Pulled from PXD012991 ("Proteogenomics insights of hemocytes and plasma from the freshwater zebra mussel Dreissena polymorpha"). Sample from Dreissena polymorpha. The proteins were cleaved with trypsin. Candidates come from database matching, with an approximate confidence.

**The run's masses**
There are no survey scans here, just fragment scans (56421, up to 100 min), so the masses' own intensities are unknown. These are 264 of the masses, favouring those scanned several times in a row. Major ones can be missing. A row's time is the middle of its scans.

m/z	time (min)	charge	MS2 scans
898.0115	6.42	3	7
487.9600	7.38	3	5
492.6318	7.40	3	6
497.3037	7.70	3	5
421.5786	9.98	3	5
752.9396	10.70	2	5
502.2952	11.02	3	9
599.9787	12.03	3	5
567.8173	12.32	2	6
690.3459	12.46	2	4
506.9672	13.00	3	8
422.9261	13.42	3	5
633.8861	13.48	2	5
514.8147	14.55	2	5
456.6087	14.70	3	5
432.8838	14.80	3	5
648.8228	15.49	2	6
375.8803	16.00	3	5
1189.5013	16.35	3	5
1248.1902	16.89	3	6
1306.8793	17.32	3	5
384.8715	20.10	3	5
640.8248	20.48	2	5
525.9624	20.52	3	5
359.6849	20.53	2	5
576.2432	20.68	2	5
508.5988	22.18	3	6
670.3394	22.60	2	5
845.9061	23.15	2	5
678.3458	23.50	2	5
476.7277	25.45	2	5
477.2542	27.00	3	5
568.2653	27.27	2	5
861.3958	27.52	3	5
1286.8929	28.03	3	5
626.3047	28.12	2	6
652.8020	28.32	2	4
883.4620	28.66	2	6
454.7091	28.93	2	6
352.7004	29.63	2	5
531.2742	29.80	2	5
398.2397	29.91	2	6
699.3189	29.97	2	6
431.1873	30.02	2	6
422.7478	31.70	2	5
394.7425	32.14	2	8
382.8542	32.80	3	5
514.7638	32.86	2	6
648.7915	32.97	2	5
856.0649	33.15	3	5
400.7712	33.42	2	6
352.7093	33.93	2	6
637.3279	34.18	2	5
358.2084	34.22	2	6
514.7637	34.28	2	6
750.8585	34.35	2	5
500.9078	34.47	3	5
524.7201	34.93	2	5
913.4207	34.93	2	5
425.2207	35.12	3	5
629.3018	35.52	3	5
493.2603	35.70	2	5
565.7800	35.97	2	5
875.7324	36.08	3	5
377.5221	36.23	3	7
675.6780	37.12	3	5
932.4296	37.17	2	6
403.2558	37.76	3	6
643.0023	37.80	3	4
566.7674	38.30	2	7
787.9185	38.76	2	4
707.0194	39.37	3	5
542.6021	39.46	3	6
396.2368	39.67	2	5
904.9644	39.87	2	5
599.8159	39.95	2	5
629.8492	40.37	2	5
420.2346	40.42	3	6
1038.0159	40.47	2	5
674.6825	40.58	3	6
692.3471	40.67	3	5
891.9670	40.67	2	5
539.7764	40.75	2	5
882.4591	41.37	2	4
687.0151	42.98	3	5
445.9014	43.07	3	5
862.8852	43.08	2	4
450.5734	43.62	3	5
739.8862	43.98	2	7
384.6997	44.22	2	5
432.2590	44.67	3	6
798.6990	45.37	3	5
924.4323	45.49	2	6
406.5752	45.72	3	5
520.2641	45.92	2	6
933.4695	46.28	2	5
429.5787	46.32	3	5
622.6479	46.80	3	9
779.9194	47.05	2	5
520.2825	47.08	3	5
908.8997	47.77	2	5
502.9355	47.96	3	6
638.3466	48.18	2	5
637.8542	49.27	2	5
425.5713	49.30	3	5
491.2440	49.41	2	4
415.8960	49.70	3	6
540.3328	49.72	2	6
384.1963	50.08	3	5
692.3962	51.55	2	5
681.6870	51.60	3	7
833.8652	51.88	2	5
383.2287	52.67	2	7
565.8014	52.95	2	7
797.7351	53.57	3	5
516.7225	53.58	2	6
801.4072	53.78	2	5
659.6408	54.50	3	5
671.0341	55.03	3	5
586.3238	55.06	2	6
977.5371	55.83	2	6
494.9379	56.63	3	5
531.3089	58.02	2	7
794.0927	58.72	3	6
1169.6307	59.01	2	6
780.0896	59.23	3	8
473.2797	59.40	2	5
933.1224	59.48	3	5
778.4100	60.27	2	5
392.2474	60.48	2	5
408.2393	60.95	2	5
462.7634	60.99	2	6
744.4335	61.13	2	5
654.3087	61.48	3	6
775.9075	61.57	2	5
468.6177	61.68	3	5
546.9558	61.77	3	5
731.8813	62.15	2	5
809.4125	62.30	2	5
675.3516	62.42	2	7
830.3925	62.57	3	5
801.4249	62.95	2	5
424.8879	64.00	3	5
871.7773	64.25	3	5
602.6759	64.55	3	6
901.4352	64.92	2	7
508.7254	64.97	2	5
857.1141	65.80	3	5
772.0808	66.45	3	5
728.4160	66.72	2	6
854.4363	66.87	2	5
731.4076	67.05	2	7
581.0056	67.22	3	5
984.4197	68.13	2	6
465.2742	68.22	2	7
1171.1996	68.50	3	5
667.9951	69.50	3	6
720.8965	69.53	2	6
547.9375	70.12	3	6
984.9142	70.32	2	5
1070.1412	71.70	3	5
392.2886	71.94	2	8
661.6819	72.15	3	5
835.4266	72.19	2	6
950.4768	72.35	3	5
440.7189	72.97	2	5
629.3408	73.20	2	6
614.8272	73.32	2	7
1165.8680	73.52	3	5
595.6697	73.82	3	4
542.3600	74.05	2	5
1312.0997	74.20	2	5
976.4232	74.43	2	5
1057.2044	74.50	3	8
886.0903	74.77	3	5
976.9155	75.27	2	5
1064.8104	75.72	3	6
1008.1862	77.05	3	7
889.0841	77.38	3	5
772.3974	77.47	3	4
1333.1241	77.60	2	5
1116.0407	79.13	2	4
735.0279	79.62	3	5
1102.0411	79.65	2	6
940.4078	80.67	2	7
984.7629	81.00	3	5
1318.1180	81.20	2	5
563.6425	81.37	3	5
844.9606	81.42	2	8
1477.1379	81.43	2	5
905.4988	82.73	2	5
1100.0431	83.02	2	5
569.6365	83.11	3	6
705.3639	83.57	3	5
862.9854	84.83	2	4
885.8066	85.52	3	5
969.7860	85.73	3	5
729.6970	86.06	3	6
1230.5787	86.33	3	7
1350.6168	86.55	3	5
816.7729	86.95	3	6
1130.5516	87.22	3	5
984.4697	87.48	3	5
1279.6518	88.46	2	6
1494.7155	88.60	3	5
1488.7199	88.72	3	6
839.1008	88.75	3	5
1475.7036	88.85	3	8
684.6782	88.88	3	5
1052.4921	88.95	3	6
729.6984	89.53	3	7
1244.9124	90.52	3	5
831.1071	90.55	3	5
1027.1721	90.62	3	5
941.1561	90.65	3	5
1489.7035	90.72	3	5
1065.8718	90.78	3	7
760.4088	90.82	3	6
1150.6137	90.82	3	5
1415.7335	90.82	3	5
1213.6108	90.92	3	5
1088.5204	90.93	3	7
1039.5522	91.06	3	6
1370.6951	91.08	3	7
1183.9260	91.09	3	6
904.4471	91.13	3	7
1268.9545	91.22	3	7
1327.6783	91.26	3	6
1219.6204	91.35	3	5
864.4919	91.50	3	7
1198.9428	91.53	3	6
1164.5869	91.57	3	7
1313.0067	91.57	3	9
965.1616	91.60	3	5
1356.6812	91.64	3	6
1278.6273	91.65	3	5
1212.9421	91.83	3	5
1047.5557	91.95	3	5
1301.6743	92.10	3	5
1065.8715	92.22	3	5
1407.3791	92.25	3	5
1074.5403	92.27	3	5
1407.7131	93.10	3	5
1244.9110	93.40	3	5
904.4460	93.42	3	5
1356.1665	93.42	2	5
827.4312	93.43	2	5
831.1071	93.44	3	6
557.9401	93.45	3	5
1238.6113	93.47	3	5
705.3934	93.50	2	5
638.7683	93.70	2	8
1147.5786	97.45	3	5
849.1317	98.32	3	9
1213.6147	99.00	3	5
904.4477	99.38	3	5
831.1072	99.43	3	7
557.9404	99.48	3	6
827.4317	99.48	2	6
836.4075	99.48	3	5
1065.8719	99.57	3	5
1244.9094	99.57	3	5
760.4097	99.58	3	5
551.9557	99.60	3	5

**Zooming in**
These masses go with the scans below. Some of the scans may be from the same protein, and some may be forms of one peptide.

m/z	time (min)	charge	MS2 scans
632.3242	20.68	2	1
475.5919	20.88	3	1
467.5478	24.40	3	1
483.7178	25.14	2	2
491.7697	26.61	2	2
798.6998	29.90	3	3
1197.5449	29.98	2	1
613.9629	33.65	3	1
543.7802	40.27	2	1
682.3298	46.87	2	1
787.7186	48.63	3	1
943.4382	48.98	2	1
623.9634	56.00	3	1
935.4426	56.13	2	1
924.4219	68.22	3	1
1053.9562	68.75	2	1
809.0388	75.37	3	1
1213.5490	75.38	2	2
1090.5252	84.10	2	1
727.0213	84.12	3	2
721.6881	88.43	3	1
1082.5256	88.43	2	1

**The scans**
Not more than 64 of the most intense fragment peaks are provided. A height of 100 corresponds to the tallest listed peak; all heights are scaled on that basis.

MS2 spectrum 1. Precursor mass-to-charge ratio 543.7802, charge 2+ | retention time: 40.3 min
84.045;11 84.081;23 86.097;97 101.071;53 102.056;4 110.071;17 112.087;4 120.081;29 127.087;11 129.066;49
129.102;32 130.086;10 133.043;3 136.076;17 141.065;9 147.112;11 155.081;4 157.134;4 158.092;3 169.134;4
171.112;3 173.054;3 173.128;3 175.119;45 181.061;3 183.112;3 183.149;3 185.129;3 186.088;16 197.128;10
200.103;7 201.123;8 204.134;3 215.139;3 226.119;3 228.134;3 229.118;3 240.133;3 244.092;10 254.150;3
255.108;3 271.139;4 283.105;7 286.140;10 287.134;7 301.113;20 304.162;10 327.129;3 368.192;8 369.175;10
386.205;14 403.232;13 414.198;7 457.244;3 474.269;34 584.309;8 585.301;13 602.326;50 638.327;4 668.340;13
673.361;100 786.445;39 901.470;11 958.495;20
Candidate peptides:
- GAGDLAQAVER: firm, 99%
Peak annotations: 84.045 (immonium E-H2O), 86.097 (immonium L/I), 101.071 (a2), 102.056 (immonium E), 112.087 (immonium R-NH3), 129.066 (b2), 157.134 (int(LA-CO)), 158.092 (a3), 171.112 (int(AV)), 173.054 (int(GD)), 175.119 (y1), 185.129 (int(LA)), 186.088 (b3), 200.103 (int(AQ)), 201.123 (int(DL-CO)), 229.118 (int(DL)), 244.092 (int(AGD)), 271.139 (int(AQA)), 283.105 (b4-H2O), 286.140 (int(GDL)), 287.134 (y2-NH3), 301.113 (b4), 304.162 (y2), 386.205 (y3-NH3), 403.232 (y3), 414.198 (b5), 457.244 (y4-NH3), 474.269 (y4), 584.309 (y5-H2O), 585.301 (y5-NH3), 602.326 (y5), 673.361 (y6), 786.445 (y7), 901.470 (y8), 958.495 (y9)

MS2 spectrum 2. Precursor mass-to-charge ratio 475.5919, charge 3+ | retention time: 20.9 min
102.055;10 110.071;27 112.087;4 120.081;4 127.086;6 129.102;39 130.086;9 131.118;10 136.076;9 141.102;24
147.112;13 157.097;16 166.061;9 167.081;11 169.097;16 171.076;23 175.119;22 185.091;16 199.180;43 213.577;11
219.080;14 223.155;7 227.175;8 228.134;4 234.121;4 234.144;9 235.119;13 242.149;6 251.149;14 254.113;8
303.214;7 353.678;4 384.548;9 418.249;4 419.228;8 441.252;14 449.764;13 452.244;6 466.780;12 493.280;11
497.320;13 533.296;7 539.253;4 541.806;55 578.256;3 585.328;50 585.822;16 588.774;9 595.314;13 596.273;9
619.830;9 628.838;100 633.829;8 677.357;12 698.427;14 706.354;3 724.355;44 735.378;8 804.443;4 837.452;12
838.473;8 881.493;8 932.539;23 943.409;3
Candidate peptides:
- APSSPSPALRGQTR: firm, 99%
Peak annotations: 112.087 (immonium R-NH3), 141.102 (a2), 169.097 (b2), 175.119 (y1), 228.134 (a3), 441.252 (y8-NH3^2), 449.764 (y8^2), 493.280 (y9^2), 533.296 (y10-NH3^2), 541.806 (y10^2), 585.328 (y11^2), 619.830 (y12-H2O^2), 628.838 (y12^2), 881.493 (y8-NH3)

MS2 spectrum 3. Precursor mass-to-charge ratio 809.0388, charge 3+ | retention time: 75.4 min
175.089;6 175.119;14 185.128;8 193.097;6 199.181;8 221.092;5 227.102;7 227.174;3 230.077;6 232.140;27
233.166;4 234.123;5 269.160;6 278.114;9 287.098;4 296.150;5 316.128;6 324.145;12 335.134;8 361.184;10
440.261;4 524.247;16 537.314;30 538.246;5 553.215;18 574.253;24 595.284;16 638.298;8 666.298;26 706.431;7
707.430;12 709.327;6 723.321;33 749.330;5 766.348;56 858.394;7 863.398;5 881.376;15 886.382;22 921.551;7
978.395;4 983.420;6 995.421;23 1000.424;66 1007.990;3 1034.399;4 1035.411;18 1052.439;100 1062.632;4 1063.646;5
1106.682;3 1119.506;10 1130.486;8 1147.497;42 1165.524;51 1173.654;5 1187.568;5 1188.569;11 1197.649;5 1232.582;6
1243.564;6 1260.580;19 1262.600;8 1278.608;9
Candidate peptides:
- HWNDIGYNFLIGNDGNAYEGR: firm, 99%
Peak annotations: 175.119 (y1), 193.097 (int(GY-CO)), 199.181 (int(LI-CO)), 221.092 (int(GY)), 227.174 (int(LI)), 230.077 (int(ND)), 232.140 (y2), 278.114 (int(YN)), 287.098 (int(GND)), 296.150 (a2), 324.145 (b2), 335.134 (int(GYN)), 361.184 (y3), 524.247 (y4), 553.215 (b4), 574.253 (b9^2), 595.284 (y5), 666.298 (b5), 709.327 (y6), 723.321 (b6), 766.348 (y7), 858.394 (a7), 881.376 (y8), 886.382 (b7), 978.395 (y9-NH3), 995.421 (y9), 1000.424 (b8), 1035.411 (y10-NH3), 1052.439 (y10), 1119.506 (a9), 1147.497 (b9), 1165.524 (y11), 1232.582 (a10), 1243.564 (b10-NH3), 1260.580 (b10), 1278.608 (y12)

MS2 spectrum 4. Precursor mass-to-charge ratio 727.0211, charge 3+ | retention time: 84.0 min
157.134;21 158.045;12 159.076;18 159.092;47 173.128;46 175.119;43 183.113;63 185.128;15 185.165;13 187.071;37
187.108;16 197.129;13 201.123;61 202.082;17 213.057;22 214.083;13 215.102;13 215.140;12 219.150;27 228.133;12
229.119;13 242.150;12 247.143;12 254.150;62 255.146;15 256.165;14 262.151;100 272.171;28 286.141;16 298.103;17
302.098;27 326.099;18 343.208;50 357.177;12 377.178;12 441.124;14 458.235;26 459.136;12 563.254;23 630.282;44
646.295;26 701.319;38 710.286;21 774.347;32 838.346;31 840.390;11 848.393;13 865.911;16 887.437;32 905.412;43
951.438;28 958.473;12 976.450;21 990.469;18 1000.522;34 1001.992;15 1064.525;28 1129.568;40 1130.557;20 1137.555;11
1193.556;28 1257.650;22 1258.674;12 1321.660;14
Candidate peptides:
- LSALDDGWKELLQM[Oxidation]WDSR: firm, 99%
Peak annotations: 159.092 (immonium W), 173.128 (a2), 175.119 (y1), 183.113 (b2-H2O), 201.123 (b2), 254.150 (b3-H2O), 262.151 (y2), 377.178 (y3), 563.254 (y4), 646.295 (y5-CH4SO), 710.286 (y5), 774.347 (y6-CH4SO), 838.346 (y6), 840.390 (y13^2), 887.437 (y7-CH4SO), 951.438 (y7), 1000.522 (y8-CH4SO), 1064.525 (y8), 1129.568 (y9-CH4SO), 1193.556 (y9), 1257.650 (y10-CH4SO), 1321.660 (y10)

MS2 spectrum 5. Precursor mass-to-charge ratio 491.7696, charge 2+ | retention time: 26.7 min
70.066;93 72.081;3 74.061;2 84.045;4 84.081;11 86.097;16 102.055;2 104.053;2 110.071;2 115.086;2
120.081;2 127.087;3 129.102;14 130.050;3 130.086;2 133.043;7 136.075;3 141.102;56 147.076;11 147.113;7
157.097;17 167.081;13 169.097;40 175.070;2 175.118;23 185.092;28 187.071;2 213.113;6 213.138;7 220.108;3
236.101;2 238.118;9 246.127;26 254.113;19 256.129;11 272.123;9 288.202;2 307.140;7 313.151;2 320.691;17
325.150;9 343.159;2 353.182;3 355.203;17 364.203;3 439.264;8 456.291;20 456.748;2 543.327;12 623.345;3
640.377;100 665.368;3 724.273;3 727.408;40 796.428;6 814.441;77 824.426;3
Against scan 2, the neutral mass is about 442.23 Da lighter. Recurring here: that scan's b2 and y1. Moved by the same mass, divided by the ion's charge: scan 2's y10^2 to 320.691 (y6^2 here).
Candidate peptides:
- APSSPSPALR: firm, 99%
Peak annotations: 70.066 (immonium P), 86.097 (immonium L/I), 141.102 (a2), 147.076 (int(SS-CO)), 157.097 (int(PS-CO)), 167.081 (int(PS-H2O)), 169.097 (b2), 175.070 (int(SS)), 175.118 (y1), 185.092 (int(PS)), 238.118 (b3-H2O), 254.113 (int(PSS-H2O)), 256.129 (b3), 272.123 (int(PSS)), 288.202 (y2), 320.691 (y6^2), 325.150 (b4-H2O), 343.159 (b4), 353.182 (int(PSPA)), 355.203 (y7-H2O^2), 439.264 (y4-NH3), 456.291 (y4), 543.327 (y5), 623.345 (y6-NH3), 640.377 (y6), 727.408 (y7), 796.428 (y8-H2O), 814.441 (y8)

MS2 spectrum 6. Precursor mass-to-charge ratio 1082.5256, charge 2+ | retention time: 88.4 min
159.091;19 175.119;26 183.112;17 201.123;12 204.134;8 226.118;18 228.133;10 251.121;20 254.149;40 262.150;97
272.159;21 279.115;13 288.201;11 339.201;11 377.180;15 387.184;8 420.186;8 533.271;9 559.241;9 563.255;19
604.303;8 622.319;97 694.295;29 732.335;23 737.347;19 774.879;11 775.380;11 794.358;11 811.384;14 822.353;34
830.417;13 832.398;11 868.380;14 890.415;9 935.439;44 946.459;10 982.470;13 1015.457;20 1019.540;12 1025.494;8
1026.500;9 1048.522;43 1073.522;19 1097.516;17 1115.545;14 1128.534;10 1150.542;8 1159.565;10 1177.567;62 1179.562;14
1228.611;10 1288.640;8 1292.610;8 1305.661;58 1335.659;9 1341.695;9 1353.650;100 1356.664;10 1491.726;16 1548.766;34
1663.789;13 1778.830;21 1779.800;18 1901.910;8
Candidate peptides:
- LSALDDGWKELLQMWDSR via the M+1 peak: good, 90%
Peak annotations: 159.091 (immonium W), 175.119 (y1), 183.112 (b2-H2O), 201.123 (b2), 254.149 (b3-H2O), 262.150 (y2), 272.159 (b3), 377.180 (y3), 387.184 (int(SALD)), 563.255 (y4), 694.295 (y5), 774.879 (y12^2), 775.380 (y12^2+i), 822.353 (y6), 832.398 (y13^2), 935.439 (y7), 946.459 (y15^2), 1025.494 (y17^2), 1048.522 (y8), 1073.522 (p-NH3^2), 1097.516 (b10-H2O), 1115.545 (b10), 1159.565 (y9-H2O), 1177.567 (y9), 1228.611 (b11), 1288.640 (y10-NH3), 1305.661 (y10), 1341.695 (b12), 1491.726 (y11), 1548.766 (y12), 1663.789 (y13), 1778.830 (y14), 1901.910 (b16)

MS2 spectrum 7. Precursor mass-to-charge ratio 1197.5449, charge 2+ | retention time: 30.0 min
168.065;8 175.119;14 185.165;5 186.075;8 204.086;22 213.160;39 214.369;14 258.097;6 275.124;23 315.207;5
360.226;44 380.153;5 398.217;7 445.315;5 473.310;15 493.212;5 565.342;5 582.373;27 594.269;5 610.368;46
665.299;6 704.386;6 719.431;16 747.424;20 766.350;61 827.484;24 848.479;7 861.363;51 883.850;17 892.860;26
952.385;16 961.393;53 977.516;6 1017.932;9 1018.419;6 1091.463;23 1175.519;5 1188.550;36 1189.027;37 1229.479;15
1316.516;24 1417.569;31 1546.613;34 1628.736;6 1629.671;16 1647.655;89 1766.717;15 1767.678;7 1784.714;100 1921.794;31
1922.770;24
Candidate peptides:
- VIFIHHTETSSC[Carbamidomethyl]TDTATC[Carbamidomethyl]SAR: firm, 99%
Peak annotations: 175.119 (y1), 185.165 (a2), 213.160 (b2), 275.124 (int(HH)), 360.226 (b3), 398.217 (int(FIH)), 445.315 (a4), 473.310 (b4), 493.212 (y4), 582.373 (a5), 594.269 (y5), 610.368 (b5), 665.299 (y6), 719.431 (a6), 747.424 (b6), 766.350 (y7), 848.479 (b7), 883.850 (y16-H2O^2), 892.860 (y16^2), 952.385 (y17-H2O^2), 961.393 (y17^2), 977.516 (b8), 1017.932 (y18^2), 1091.463 (y19^2), 1188.550 (p-H2O^2), 1189.027 (p-NH3^2), 1229.479 (y11), 1316.516 (y12), 1417.569 (y13), 1546.613 (y14), 1628.736 (b14), 1647.655 (y15), 1766.717 (y16-H2O), 1767.678 (y16-NH3), 1784.714 (y16), 1921.794 (y17)

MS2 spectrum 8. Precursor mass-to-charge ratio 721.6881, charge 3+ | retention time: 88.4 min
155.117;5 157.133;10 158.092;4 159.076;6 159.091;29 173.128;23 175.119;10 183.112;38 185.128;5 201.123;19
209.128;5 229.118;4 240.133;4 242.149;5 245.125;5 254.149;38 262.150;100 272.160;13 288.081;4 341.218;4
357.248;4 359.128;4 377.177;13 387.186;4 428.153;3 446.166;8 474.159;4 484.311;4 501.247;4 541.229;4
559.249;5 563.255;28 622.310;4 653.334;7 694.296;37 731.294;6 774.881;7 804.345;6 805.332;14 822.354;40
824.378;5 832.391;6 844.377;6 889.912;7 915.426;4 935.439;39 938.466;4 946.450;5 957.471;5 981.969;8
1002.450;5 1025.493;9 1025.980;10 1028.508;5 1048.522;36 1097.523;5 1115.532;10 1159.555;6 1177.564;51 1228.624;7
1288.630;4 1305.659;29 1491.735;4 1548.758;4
Relative to scan 4, the neutral mass is about 16.00 Da lighter. Recurring here: scan 4's b2, y1, y2, y3 and y4. Moved by the same mass: that scan's y5 to 694.296, y6 to 822.354, y7 to 935.439, y8 to 1048.522, y9 to 1177.564.
Candidate peptides:
- LSALDDGWKELLQMWDSR: firm, 99%
Peak annotations: 157.133 (int(AL-CO)), 158.092 (y1-NH3), 159.076 (int(SA)), 159.091 (immonium W), 173.128 (a2), 175.119 (y1), 183.112 (b2-H2O), 185.128 (int(AL)), 201.123 (b2), 229.118 (int(LD)), 242.149 (int(LQ)), 245.125 (y2-NH3), 254.149 (b3-H2O), 262.150 (y2), 272.160 (b3), 288.081 (int(DDG)), 377.177 (y3), 387.186 (int(SALD)), 474.159 (int(DDGW)), 484.311 (int(KELL)), 501.247 (int(GWKE)), 563.255 (y4), 653.334 (y10^2), 694.296 (y5), 774.881 (y12^2), 804.345 (y6-H2O), 805.332 (y6-NH3), 822.354 (y6), 832.391 (y13^2), 889.912 (y14^2), 935.439 (y7), 946.450 (y15^2), 981.969 (y16^2), 1025.493 (y17^2), 1048.522 (y8), 1097.523 (b10-H2O), 1115.532 (b10), 1159.555 (y9-H2O), 1177.564 (y9), 1228.624 (b11), 1288.630 (y10-NH3), 1305.659 (y10), 1491.735 (y11), 1548.758 (y12)

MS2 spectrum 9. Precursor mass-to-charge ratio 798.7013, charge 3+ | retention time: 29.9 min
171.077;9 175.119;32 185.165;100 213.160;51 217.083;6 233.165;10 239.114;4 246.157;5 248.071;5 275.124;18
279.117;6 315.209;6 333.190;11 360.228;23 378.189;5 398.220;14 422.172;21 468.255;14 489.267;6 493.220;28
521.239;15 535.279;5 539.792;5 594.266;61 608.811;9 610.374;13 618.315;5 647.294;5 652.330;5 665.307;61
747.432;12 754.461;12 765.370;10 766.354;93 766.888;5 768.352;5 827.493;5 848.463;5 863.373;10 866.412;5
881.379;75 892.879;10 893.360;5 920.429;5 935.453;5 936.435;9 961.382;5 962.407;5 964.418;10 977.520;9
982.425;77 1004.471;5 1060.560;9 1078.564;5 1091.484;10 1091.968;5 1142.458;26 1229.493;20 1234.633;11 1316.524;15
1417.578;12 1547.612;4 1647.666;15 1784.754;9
Same neutral mass as scan 7, in a different charge state and at about the same time. The peaks in common include that scan's y7, y11, y12, y13, y15, y16^2, y17^2 and y19^2.
Candidate peptides:
- VIFIHHTETSSC[Carbamidomethyl]TDTATC[Carbamidomethyl]SAR: firm, 99%
Peak annotations: 175.119 (y1), 185.165 (a2), 213.160 (b2), 217.083 (int(TD)), 239.114 (int(HT)), 246.157 (y2), 248.071 (int(SC[Carbamidomethyl])), 275.124 (int(HH)), 333.190 (y3), 360.228 (b3), 398.220 (int(FIH)), 489.267 (b8^2), 493.220 (y4), 535.279 (int(FIHH)), 539.792 (b9^2), 594.266 (y5), 610.374 (b5), 647.294 (y6-H2O), 665.307 (y6), 747.432 (b6), 766.354 (y7), 863.373 (y8-H2O), 881.379 (y8), 892.879 (y16^2), 961.382 (y17^2), 964.418 (y9-H2O), 977.520 (b8), 982.425 (y9), 1060.560 (b9-H2O), 1078.564 (b9), 1091.484 (y19^2), 1142.458 (y10), 1229.493 (y11), 1234.633 (b11-H2O), 1316.524 (y12), 1417.578 (y13), 1647.666 (y15)

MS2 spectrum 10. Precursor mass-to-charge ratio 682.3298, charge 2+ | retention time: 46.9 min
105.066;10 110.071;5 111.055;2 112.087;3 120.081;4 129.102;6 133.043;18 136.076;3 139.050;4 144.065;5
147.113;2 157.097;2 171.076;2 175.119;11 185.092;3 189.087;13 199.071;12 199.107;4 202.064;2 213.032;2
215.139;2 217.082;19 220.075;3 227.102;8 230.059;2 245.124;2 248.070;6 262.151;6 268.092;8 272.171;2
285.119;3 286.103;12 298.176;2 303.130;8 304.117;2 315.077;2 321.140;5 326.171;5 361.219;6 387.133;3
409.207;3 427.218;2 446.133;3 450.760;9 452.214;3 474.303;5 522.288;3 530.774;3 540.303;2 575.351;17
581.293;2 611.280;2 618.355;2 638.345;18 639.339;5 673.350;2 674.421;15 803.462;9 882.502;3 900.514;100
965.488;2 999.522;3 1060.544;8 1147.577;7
Candidate peptides:
- DTSC[Carbamidomethyl]PEVTIVSR: firm, 99%
Peak annotations: 112.087 (immonium R-NH3), 133.043 (immonium C(cam)), 175.119 (y1), 189.087 (a2), 199.071 (b2-H2O), 199.107 (int(PE-CO)), 215.139 (int(TI)), 217.082 (b2), 220.075 (int(SC[Carbamidomethyl]-CO)), 227.102 (int(PE)), 230.059 (int(SC[Carbamidomethyl]-H2O)), 245.124 (y2-NH3), 248.070 (int(SC[Carbamidomethyl])), 262.151 (y2), 286.103 (b3-H2O), 304.117 (b3), 326.171 (int(PEV)), 361.219 (y3), 387.133 (int(C[Carbamidomethyl]PE)), 427.218 (int(PEVT)), 446.133 (b4-H2O), 450.760 (y8^2), 474.303 (y4), 530.774 (y9^2), 540.303 (int(PEVTI)), 575.351 (y5), 674.421 (y6), 803.462 (y7), 882.502 (y8-H2O), 900.514 (y8), 1060.544 (y9), 1147.577 (y10)

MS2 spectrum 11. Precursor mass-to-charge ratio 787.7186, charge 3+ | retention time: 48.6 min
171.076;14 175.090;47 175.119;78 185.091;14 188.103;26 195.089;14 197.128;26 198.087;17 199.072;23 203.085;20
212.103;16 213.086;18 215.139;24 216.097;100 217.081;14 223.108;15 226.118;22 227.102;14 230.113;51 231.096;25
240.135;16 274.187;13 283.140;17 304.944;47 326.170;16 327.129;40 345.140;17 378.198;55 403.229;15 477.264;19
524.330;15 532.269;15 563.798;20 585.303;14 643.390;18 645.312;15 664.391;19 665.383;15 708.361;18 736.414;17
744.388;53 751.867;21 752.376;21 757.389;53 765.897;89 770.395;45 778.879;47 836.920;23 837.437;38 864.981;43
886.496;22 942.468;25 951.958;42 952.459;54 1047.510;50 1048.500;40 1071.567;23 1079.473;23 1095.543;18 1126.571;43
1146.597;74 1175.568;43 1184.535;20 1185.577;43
Candidate peptides:
- NTELTEGISVMDKDHNVVGSSK via the M+1 peak: good, 90%
Peak annotations: 188.103 (a2), 198.087 (b2-H2O), 199.072 (b2-NH3), 216.097 (b2), 327.129 (b3-H2O), 345.140 (b3), 378.198 (y4), 477.264 (y5), 708.361 (y13^2), 751.867 (y14^2), 836.920 (y16^2), 942.468 (y9), 951.958 (y18^2), 952.459 (y18^2+i), 1175.568 (b11), 1185.577 (y11)

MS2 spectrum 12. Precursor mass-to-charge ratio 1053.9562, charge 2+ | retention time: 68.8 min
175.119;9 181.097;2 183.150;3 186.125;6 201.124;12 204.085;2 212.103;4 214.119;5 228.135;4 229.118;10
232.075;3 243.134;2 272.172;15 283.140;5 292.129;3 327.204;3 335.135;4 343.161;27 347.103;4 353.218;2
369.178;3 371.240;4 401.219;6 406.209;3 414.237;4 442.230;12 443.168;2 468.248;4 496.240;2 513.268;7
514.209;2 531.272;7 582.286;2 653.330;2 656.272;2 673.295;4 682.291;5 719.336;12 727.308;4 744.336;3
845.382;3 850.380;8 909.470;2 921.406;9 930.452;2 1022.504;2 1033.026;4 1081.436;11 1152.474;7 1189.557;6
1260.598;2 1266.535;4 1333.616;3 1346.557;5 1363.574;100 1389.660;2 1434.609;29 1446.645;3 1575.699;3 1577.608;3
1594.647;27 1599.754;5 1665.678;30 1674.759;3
Candidate peptides:
- DLNVAC[Carbamidomethyl]APNAC[Carbamidomethyl]AMGMC[Carbamidomethyl]VPR: firm, 99%
Peak annotations: 175.119 (y1), 186.125 (int(NV-CO)), 201.124 (a2), 212.103 (int(PN)), 214.119 (int(NV)), 228.135 (int(LN)), 229.118 (b2), 232.075 (int(AC[Carbamidomethyl])), 272.172 (y2), 283.140 (int(APN)), 327.204 (int(LNV)), 343.161 (b3), 371.240 (y3), 414.237 (a4), 442.230 (b4), 443.168 (int(C[Carbamidomethyl]APN)), 496.240 (b5-NH3), 513.268 (b5), 514.209 (int(PNAC[Carbamidomethyl]A)), 531.272 (y4), 656.272 (b6-NH3), 673.295 (b6), 682.291 (y12^2), 719.336 (y6), 727.308 (b7-NH3), 744.336 (b7), 850.380 (y7), 921.406 (y8), 1081.436 (y9), 1152.474 (y10), 1266.535 (y11), 1346.557 (y12-NH3), 1363.574 (y12), 1434.609 (y13), 1577.608 (y14-NH3), 1594.647 (y14), 1665.678 (y15)

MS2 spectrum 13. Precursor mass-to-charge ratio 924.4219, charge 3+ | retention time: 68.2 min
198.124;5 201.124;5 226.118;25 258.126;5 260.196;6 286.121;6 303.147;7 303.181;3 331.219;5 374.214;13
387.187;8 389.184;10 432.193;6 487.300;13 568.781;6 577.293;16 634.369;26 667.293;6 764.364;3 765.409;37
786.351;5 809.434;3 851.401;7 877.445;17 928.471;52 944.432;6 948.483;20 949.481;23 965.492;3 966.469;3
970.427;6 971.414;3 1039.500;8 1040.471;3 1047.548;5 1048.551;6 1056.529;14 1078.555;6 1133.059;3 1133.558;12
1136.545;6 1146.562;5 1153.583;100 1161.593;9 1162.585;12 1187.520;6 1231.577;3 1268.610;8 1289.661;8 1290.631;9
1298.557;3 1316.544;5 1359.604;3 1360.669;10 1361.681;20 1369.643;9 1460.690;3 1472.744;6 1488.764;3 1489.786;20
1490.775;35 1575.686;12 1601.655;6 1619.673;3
Candidate peptides:
- MK[Carbamyl]EFGDHVTEGQTDPQYMFLAQR: good, 90%
Peak annotations: 198.124 (int(PQ-CO)), 201.124 (int(VT)), 226.118 (int(PQ)), 286.121 (b2-NH3), 303.147 (b2), 303.181 (y2), 374.214 (y3), 387.187 (int(VTEG)), 389.184 (int(PQY)), 432.193 (b3), 487.300 (y4), 568.781 (y9-NH3^2), 577.293 (y9^2), 634.369 (y5), 667.293 (int(PQYMF)), 765.409 (y6), 928.471 (y7), 1039.500 (y8-NH3), 1056.529 (y8), 1136.545 (y9-NH3), 1153.583 (y9), 1268.610 (y10), 1369.643 (y11), 1601.655 (b14-NH3)

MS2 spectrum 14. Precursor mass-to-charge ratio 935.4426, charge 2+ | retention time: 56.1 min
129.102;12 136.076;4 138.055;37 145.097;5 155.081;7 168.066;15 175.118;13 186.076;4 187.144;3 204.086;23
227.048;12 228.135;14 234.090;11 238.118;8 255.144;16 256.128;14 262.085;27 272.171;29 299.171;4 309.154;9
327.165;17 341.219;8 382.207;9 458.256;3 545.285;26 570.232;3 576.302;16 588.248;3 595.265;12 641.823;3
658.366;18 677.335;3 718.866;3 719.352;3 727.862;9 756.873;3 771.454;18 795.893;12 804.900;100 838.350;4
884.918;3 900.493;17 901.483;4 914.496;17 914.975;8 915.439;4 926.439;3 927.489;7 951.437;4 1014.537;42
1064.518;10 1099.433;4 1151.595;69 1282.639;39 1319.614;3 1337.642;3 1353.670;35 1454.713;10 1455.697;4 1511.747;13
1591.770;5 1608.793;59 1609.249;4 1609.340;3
Candidate peptides:
- TC[Carbamidomethyl]PGTAMHNEIISWPR: firm, 99%
Peak annotations: 155.081 (int(PG)), 175.118 (y1), 234.090 (a2), 238.118 (int(PGT-H2O)), 255.144 (y2-NH3), 256.128 (int(PGT)), 262.085 (b2), 272.171 (y2), 327.165 (int(PGTA)), 458.256 (y3), 545.285 (y4), 570.232 (b6-H2O), 576.302 (y9^2), 588.248 (b6), 595.265 (int(PGTAMH)), 641.823 (y10^2), 658.366 (y5), 677.335 (y11^2), 718.866 (y12-H2O^2), 719.352 (y12-NH3^2), 727.862 (y12^2), 771.454 (y6), 795.893 (y14-H2O^2), 804.900 (y14^2), 884.918 (y15^2), 900.493 (y7), 926.439 (p-H2O^2), 1014.537 (y8), 1099.433 (b10), 1151.595 (y9), 1282.639 (y10), 1353.670 (y11), 1454.713 (y12), 1511.747 (y13), 1591.770 (y14-NH3), 1608.793 (y14)

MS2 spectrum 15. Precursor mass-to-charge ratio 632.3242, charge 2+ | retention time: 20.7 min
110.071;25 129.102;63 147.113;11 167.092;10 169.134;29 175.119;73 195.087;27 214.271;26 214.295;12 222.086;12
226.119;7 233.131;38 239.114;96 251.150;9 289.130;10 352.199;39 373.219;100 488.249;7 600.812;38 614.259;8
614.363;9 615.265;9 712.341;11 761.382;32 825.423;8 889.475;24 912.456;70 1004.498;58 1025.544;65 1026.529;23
Candidate peptides:
- THLSLSHDPTR: firm, 99%
Peak annotations: 110.071 (immonium H), 175.119 (y1), 239.114 (b2), 251.150 (int(HL)), 352.199 (b3), 373.219 (y3), 488.249 (y4), 712.341 (y6), 825.423 (y7), 912.456 (y8), 1025.544 (y9)

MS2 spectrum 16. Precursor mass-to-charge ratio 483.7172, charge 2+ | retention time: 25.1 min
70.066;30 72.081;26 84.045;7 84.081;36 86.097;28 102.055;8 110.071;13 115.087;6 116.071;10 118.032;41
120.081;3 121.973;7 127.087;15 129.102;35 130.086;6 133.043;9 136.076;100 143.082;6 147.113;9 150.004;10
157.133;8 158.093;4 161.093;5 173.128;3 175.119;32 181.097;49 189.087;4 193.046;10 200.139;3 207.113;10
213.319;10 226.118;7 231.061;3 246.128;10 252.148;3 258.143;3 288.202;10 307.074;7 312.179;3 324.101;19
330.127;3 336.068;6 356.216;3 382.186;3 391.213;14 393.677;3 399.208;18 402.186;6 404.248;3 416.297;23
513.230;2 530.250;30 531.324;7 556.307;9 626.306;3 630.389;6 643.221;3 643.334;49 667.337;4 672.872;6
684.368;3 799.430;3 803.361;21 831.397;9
Candidate peptides:
- YC[Carbamidomethyl]LMSHR: firm, 99%
Peak annotations: 86.097 (immonium L/I), 110.071 (immonium H), 133.043 (immonium C(cam)), 136.076 (immonium Y), 158.093 (y1-NH3), 175.119 (y1), 312.179 (y2), 324.101 (b2), 382.186 (y3-NH3), 393.677 (y6-NH3^2), 399.208 (y3), 402.186 (y6^2), 530.250 (y4), 626.306 (y5-NH3), 643.334 (y5), 803.361 (y6)

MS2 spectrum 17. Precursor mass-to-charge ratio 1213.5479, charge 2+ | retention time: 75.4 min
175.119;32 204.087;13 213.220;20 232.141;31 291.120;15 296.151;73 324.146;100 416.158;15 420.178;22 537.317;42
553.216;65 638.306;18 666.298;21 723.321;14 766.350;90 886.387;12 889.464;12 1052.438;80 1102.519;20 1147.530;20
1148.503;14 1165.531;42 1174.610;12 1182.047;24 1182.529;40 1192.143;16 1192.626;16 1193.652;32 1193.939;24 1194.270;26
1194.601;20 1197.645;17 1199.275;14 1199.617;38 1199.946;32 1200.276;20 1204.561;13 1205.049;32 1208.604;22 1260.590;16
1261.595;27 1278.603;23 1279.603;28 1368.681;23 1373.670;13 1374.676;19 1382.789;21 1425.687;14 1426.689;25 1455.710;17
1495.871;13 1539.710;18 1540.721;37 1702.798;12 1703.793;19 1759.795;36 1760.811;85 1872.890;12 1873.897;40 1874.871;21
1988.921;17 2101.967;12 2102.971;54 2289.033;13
Candidate peptides:
- HWNDIGYNFLIGNDGNAYEGR via the M+1 peak: good, 90%
Peak annotations: 175.119 (y1), 232.141 (y2), 296.151 (a2), 324.146 (b2), 416.158 (int(WND)), 420.178 (b3-H2O), 553.216 (b4), 638.306 (a5), 666.298 (b5), 723.321 (b6), 766.350 (y7), 886.387 (b7), 1052.438 (y10), 1147.530 (y11-H2O), 1148.503 (y11-NH3), 1165.531 (y11), 1204.561 (p-NH3^2), 1260.590 (b10), 1261.595 (y12-NH3), 1278.603 (y12), 1279.603 (y12+i), 1373.670 (b11), 1374.676 (b11+i), 1425.687 (y13), 1426.689 (y13+i), 1539.710 (y14), 1540.721 (y14+i), 1702.798 (y15), 1703.793 (y15+i), 1759.795 (y16), 1760.811 (y16+i), 1872.890 (y17), 1873.897 (y17+i), 2101.967 (y19), 2102.971 (y19+i)

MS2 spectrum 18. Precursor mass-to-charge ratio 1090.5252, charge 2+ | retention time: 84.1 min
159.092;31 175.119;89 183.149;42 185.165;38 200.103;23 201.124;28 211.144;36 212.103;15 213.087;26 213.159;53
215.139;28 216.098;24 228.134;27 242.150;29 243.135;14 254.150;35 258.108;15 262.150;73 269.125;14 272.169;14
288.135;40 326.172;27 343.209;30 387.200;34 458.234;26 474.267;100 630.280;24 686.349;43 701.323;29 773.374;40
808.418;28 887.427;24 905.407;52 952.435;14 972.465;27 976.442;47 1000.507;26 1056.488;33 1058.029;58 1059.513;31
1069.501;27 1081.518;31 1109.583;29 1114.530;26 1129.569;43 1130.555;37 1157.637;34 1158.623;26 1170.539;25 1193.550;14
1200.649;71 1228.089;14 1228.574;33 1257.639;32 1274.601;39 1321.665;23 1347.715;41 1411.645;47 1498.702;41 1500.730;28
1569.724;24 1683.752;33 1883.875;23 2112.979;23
Candidate peptides:
- LSALDDGWKELLQM[Oxidation]WDSR via the M+1 peak: tentative, 60%
Peak annotations: 159.092 (immonium W), 175.119 (y1), 201.124 (b2), 254.150 (b3-H2O), 262.150 (y2), 1058.029 (p-CH4SO^2), 1081.518 (p-NH3^2), 1129.569 (y9-CH4SO), 1193.550 (y9), 1321.665 (y10)

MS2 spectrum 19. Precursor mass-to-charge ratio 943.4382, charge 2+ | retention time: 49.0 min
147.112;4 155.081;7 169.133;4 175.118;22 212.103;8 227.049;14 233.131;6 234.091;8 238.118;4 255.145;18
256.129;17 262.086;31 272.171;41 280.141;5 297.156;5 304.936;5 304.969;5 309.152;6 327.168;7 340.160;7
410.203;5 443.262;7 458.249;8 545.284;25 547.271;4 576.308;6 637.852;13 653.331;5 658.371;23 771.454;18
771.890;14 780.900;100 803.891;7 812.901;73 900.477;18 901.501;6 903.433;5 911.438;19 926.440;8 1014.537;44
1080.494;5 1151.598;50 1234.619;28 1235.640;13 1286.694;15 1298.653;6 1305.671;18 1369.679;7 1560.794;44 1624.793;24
Relative to scan 14, the neutral mass is about 15.99 Da heavier. Shared peaks include scan 14's y3, y4, y5, y6, y7, y8, y9 and y9^2. Moved by the same mass, divided by the ion's charge: that scan's y10 to 1298.653, y11 to 1369.679, y14 to 1624.793, y14^2 to 812.901.
Candidate peptides:
- TC[Carbamidomethyl]PGTAM[Oxidation]HNEIISWPR: firm, 99%
Peak annotations: 155.081 (int(PG)), 175.118 (y1), 234.091 (a2), 238.118 (int(PGT-H2O)), 255.145 (y2-NH3), 256.129 (int(PGT)), 262.086 (b2), 272.171 (y2), 327.168 (int(PGTA)), 458.249 (y3), 545.284 (y4), 576.308 (y9^2), 658.371 (y5), 771.454 (y6), 780.900 (y14-CH4SO^2), 803.891 (y14-H2O^2), 812.901 (y14^2), 900.477 (y7), 911.438 (p-CH4SO^2), 1014.537 (y8), 1151.598 (y9), 1298.653 (y10), 1305.671 (y11-CH4SO), 1369.679 (y11), 1560.794 (y14-CH4SO), 1624.793 (y14)

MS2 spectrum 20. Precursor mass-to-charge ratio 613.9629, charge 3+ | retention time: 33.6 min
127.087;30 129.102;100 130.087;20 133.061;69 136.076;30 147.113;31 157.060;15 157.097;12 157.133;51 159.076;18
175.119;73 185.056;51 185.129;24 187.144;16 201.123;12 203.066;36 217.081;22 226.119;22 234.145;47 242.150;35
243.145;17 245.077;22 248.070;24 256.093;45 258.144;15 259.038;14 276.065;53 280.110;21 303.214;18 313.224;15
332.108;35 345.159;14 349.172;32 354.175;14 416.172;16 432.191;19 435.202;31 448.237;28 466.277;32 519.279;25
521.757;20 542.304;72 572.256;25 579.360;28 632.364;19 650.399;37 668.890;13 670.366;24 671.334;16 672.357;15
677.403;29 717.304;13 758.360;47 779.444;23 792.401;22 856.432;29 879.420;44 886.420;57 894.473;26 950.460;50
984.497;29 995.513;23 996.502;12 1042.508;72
Candidate peptides:
- MFHEATQTDEALYKR: firm, 99%
Peak annotations: 136.076 (immonium Y), 175.119 (y1), 303.214 (y2), 416.172 (b3), 466.277 (y3), 579.360 (y4), 650.399 (y5), 717.304 (b6), 779.444 (y6), 894.473 (y7), 995.513 (y8)

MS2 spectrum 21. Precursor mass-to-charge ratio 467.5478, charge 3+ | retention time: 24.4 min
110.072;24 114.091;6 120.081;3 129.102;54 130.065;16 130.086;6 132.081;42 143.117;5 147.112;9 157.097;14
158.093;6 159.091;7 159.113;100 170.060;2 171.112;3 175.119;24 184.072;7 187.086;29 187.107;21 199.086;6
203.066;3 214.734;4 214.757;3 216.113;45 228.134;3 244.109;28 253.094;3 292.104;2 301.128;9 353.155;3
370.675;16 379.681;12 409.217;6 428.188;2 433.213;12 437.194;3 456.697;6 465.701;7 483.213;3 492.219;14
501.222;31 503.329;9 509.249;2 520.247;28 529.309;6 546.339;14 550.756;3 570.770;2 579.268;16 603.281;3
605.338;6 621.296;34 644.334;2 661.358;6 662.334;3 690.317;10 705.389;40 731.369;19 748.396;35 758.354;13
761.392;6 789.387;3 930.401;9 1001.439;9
Candidate peptides:
- GWGVAGDHTSGGGSR: firm, 99%
Peak annotations: 110.072 (immonium H), 129.102 (int(GV-CO)), 143.117 (int(VA-CO)), 157.097 (int(GV)), 158.093 (y1-NH3), 159.091 (immonium W), 171.112 (int(VA)), 175.119 (y1), 216.113 (a2), 228.134 (int(GVA)), 244.109 (b2), 253.094 (int(DH)), 301.128 (b3), 370.675 (y8-H2O^2), 379.681 (y8^2), 428.188 (y9-H2O^2), 433.213 (y5), 437.194 (y9^2), 456.697 (y10-H2O^2), 465.701 (y10^2), 492.219 (y11-H2O^2), 501.222 (y11^2), 520.247 (y6), 550.756 (y12^2), 579.268 (y13^2), 603.281 (y7-H2O), 621.296 (y7), 758.354 (y8), 930.401 (y10), 1001.439 (y11)

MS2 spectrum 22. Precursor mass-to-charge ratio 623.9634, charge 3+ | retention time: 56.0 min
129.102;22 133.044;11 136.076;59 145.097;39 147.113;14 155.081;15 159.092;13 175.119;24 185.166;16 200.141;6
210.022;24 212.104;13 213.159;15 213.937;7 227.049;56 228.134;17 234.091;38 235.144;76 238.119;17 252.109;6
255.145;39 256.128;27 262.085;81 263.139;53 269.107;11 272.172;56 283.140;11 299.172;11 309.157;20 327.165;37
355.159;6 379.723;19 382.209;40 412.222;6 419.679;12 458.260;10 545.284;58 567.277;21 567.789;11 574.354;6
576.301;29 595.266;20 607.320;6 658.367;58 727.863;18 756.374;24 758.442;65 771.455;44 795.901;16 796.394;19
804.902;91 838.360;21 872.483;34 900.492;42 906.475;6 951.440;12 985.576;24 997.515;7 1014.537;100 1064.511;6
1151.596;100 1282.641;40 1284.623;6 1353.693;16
The same neutral mass as scan 14, at another charge and at about the same time. Shared peaks include that scan's y6, y7, y8, y9, y9^2, y10, y12^2 and y14^2.
Candidate peptides:
- TC[Carbamidomethyl]PGTAMHNEIISWPR: firm, 99%
Peak annotations: 133.044 (immonium C(cam)), 155.081 (int(PG)), 159.092 (immonium W), 175.119 (y1), 234.091 (a2), 238.119 (int(PGT-H2O)), 252.109 (int(HN)), 255.145 (y2-NH3), 256.128 (int(PGT)), 262.085 (b2), 269.107 (int(MH)), 272.172 (y2), 327.165 (int(PGTA)), 545.284 (y4), 567.789 (y9-NH3^2), 576.301 (y9^2), 595.266 (int(PGTAMH)), 658.367 (y5), 727.863 (y12^2), 756.374 (y13^2), 771.455 (y6), 795.901 (y14-H2O^2), 796.394 (y14-NH3^2), 804.902 (y14^2), 900.492 (y7), 997.515 (y8-NH3), 1014.537 (y8), 1151.596 (y9), 1282.641 (y10)

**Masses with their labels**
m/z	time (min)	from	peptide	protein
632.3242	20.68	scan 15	THLSLSHDPTR	C-1-tetrahydrofolate synthase, cytoplasmic (A0A9D4KVM2)
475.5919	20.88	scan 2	APSSPSPALRGQTR	Peptidoglycan-recognition protein (A0A9D4CSJ6)
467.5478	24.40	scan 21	GWGVAGDHTSGGGSR	Peptidoglycan-recognition protein (A0A9D4CSJ6)
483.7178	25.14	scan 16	YC[Carbamidomethyl]LMSHR	Peptidoglycan-recognition protein (A0A9D4CSJ6)
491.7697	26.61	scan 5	APSSPSPALR	Peptidoglycan-recognition protein (A0A9D4CSJ6)
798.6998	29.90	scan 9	VIFIHHTETSSC[Carbamidomethyl]TDTATC[Carbamidomethyl]SAR	Peptidoglycan-recognition protein (A0A9D4CSJ6)
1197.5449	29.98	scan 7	VIFIHHTETSSC[Carbamidomethyl]TDTATC[Carbamidomethyl]SAR	Peptidoglycan-recognition protein (A0A9D4CSJ6)
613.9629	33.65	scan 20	MFHEATQTDEALYKR	C-1-tetrahydrofolate synthase, cytoplasmic (A0A9D4KVM2)
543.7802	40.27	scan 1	GAGDLAQAVER	C-1-tetrahydrofolate synthase, cytoplasmic (A0A9D4KVM2)
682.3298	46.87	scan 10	DTSC[Carbamidomethyl]PEVTIVSR	Peptidoglycan-recognition protein (A0A9D4CSJ6)
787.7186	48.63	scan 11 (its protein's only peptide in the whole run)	NTELTEGISVMDKDHNVVGSSK via the M+1 peak	Sidoreflexin (A0A9D4IVV3) (rests on one peptide)
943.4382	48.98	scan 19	TC[Carbamidomethyl]PGTAM[Oxidation]HNEIISWPR	Peptidoglycan-recognition protein (A0A9D4CSJ6)
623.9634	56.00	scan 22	TC[Carbamidomethyl]PGTAMHNEIISWPR	Peptidoglycan-recognition protein (A0A9D4CSJ6)
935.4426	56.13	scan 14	TC[Carbamidomethyl]PGTAMHNEIISWPR	Peptidoglycan-recognition protein (A0A9D4CSJ6)
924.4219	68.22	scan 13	MK[Carbamyl]EFGDHVTEGQTDPQYMFLAQR	Uncharacterized protein (A0A9D4LE84)
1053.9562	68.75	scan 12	DLNVAC[Carbamidomethyl]APNAC[Carbamidomethyl]AMGMC[Carbamidomethyl]VPR	Laminin G domain-containing protein (A0A9D4I9K3)
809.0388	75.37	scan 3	HWNDIGYNFLIGNDGNAYEGR	Peptidoglycan-recognition protein (A0A9D4CSJ6)
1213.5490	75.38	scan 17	HWNDIGYNFLIGNDGNAYEGR via the M+1 peak	Peptidoglycan-recognition protein (A0A9D4CSJ6)
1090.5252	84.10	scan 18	LSALDDGWKELLQM[Oxidation]WDSR via the M+1 peak (uncertain)	Uncharacterized protein (A0A9D4LE84), if the peptide is right
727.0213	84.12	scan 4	LSALDDGWKELLQM[Oxidation]WDSR	Uncharacterized protein (A0A9D4LE84)
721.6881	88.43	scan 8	LSALDDGWKELLQMWDSR	Uncharacterized protein (A0A9D4LE84)
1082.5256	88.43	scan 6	LSALDDGWKELLQMWDSR via the M+1 peak	Uncharacterized protein (A0A9D4LE84)

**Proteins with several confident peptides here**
- Scans 1, 15 and 20: 3 peptides of C-1-tetrahydrofolate synthase, cytoplasmic (DPMN_089028, A0A9D4KVM2). These scans cover residues 385-399, 715-725 and 788-798 of its 856 residues.
- Scans 2, 3, 5, 7, 9, 10, 14, 16, 17, 19, 21 and 22: 8 peptides of Peptidoglycan-recognition protein (DPMN_056893, A0A9D4CSJ6). These scans cover residues 18-29, 36-70, 83-118, 158-164 and 170-185 of its 190 residues.
- Scans 4, 6, 8 and 13: 2 peptides of Uncharacterized protein (DPMN_099614, A0A9D4LE84). These scans cover residues 1-41 of its 81 residues. Scan 18 may belong here too.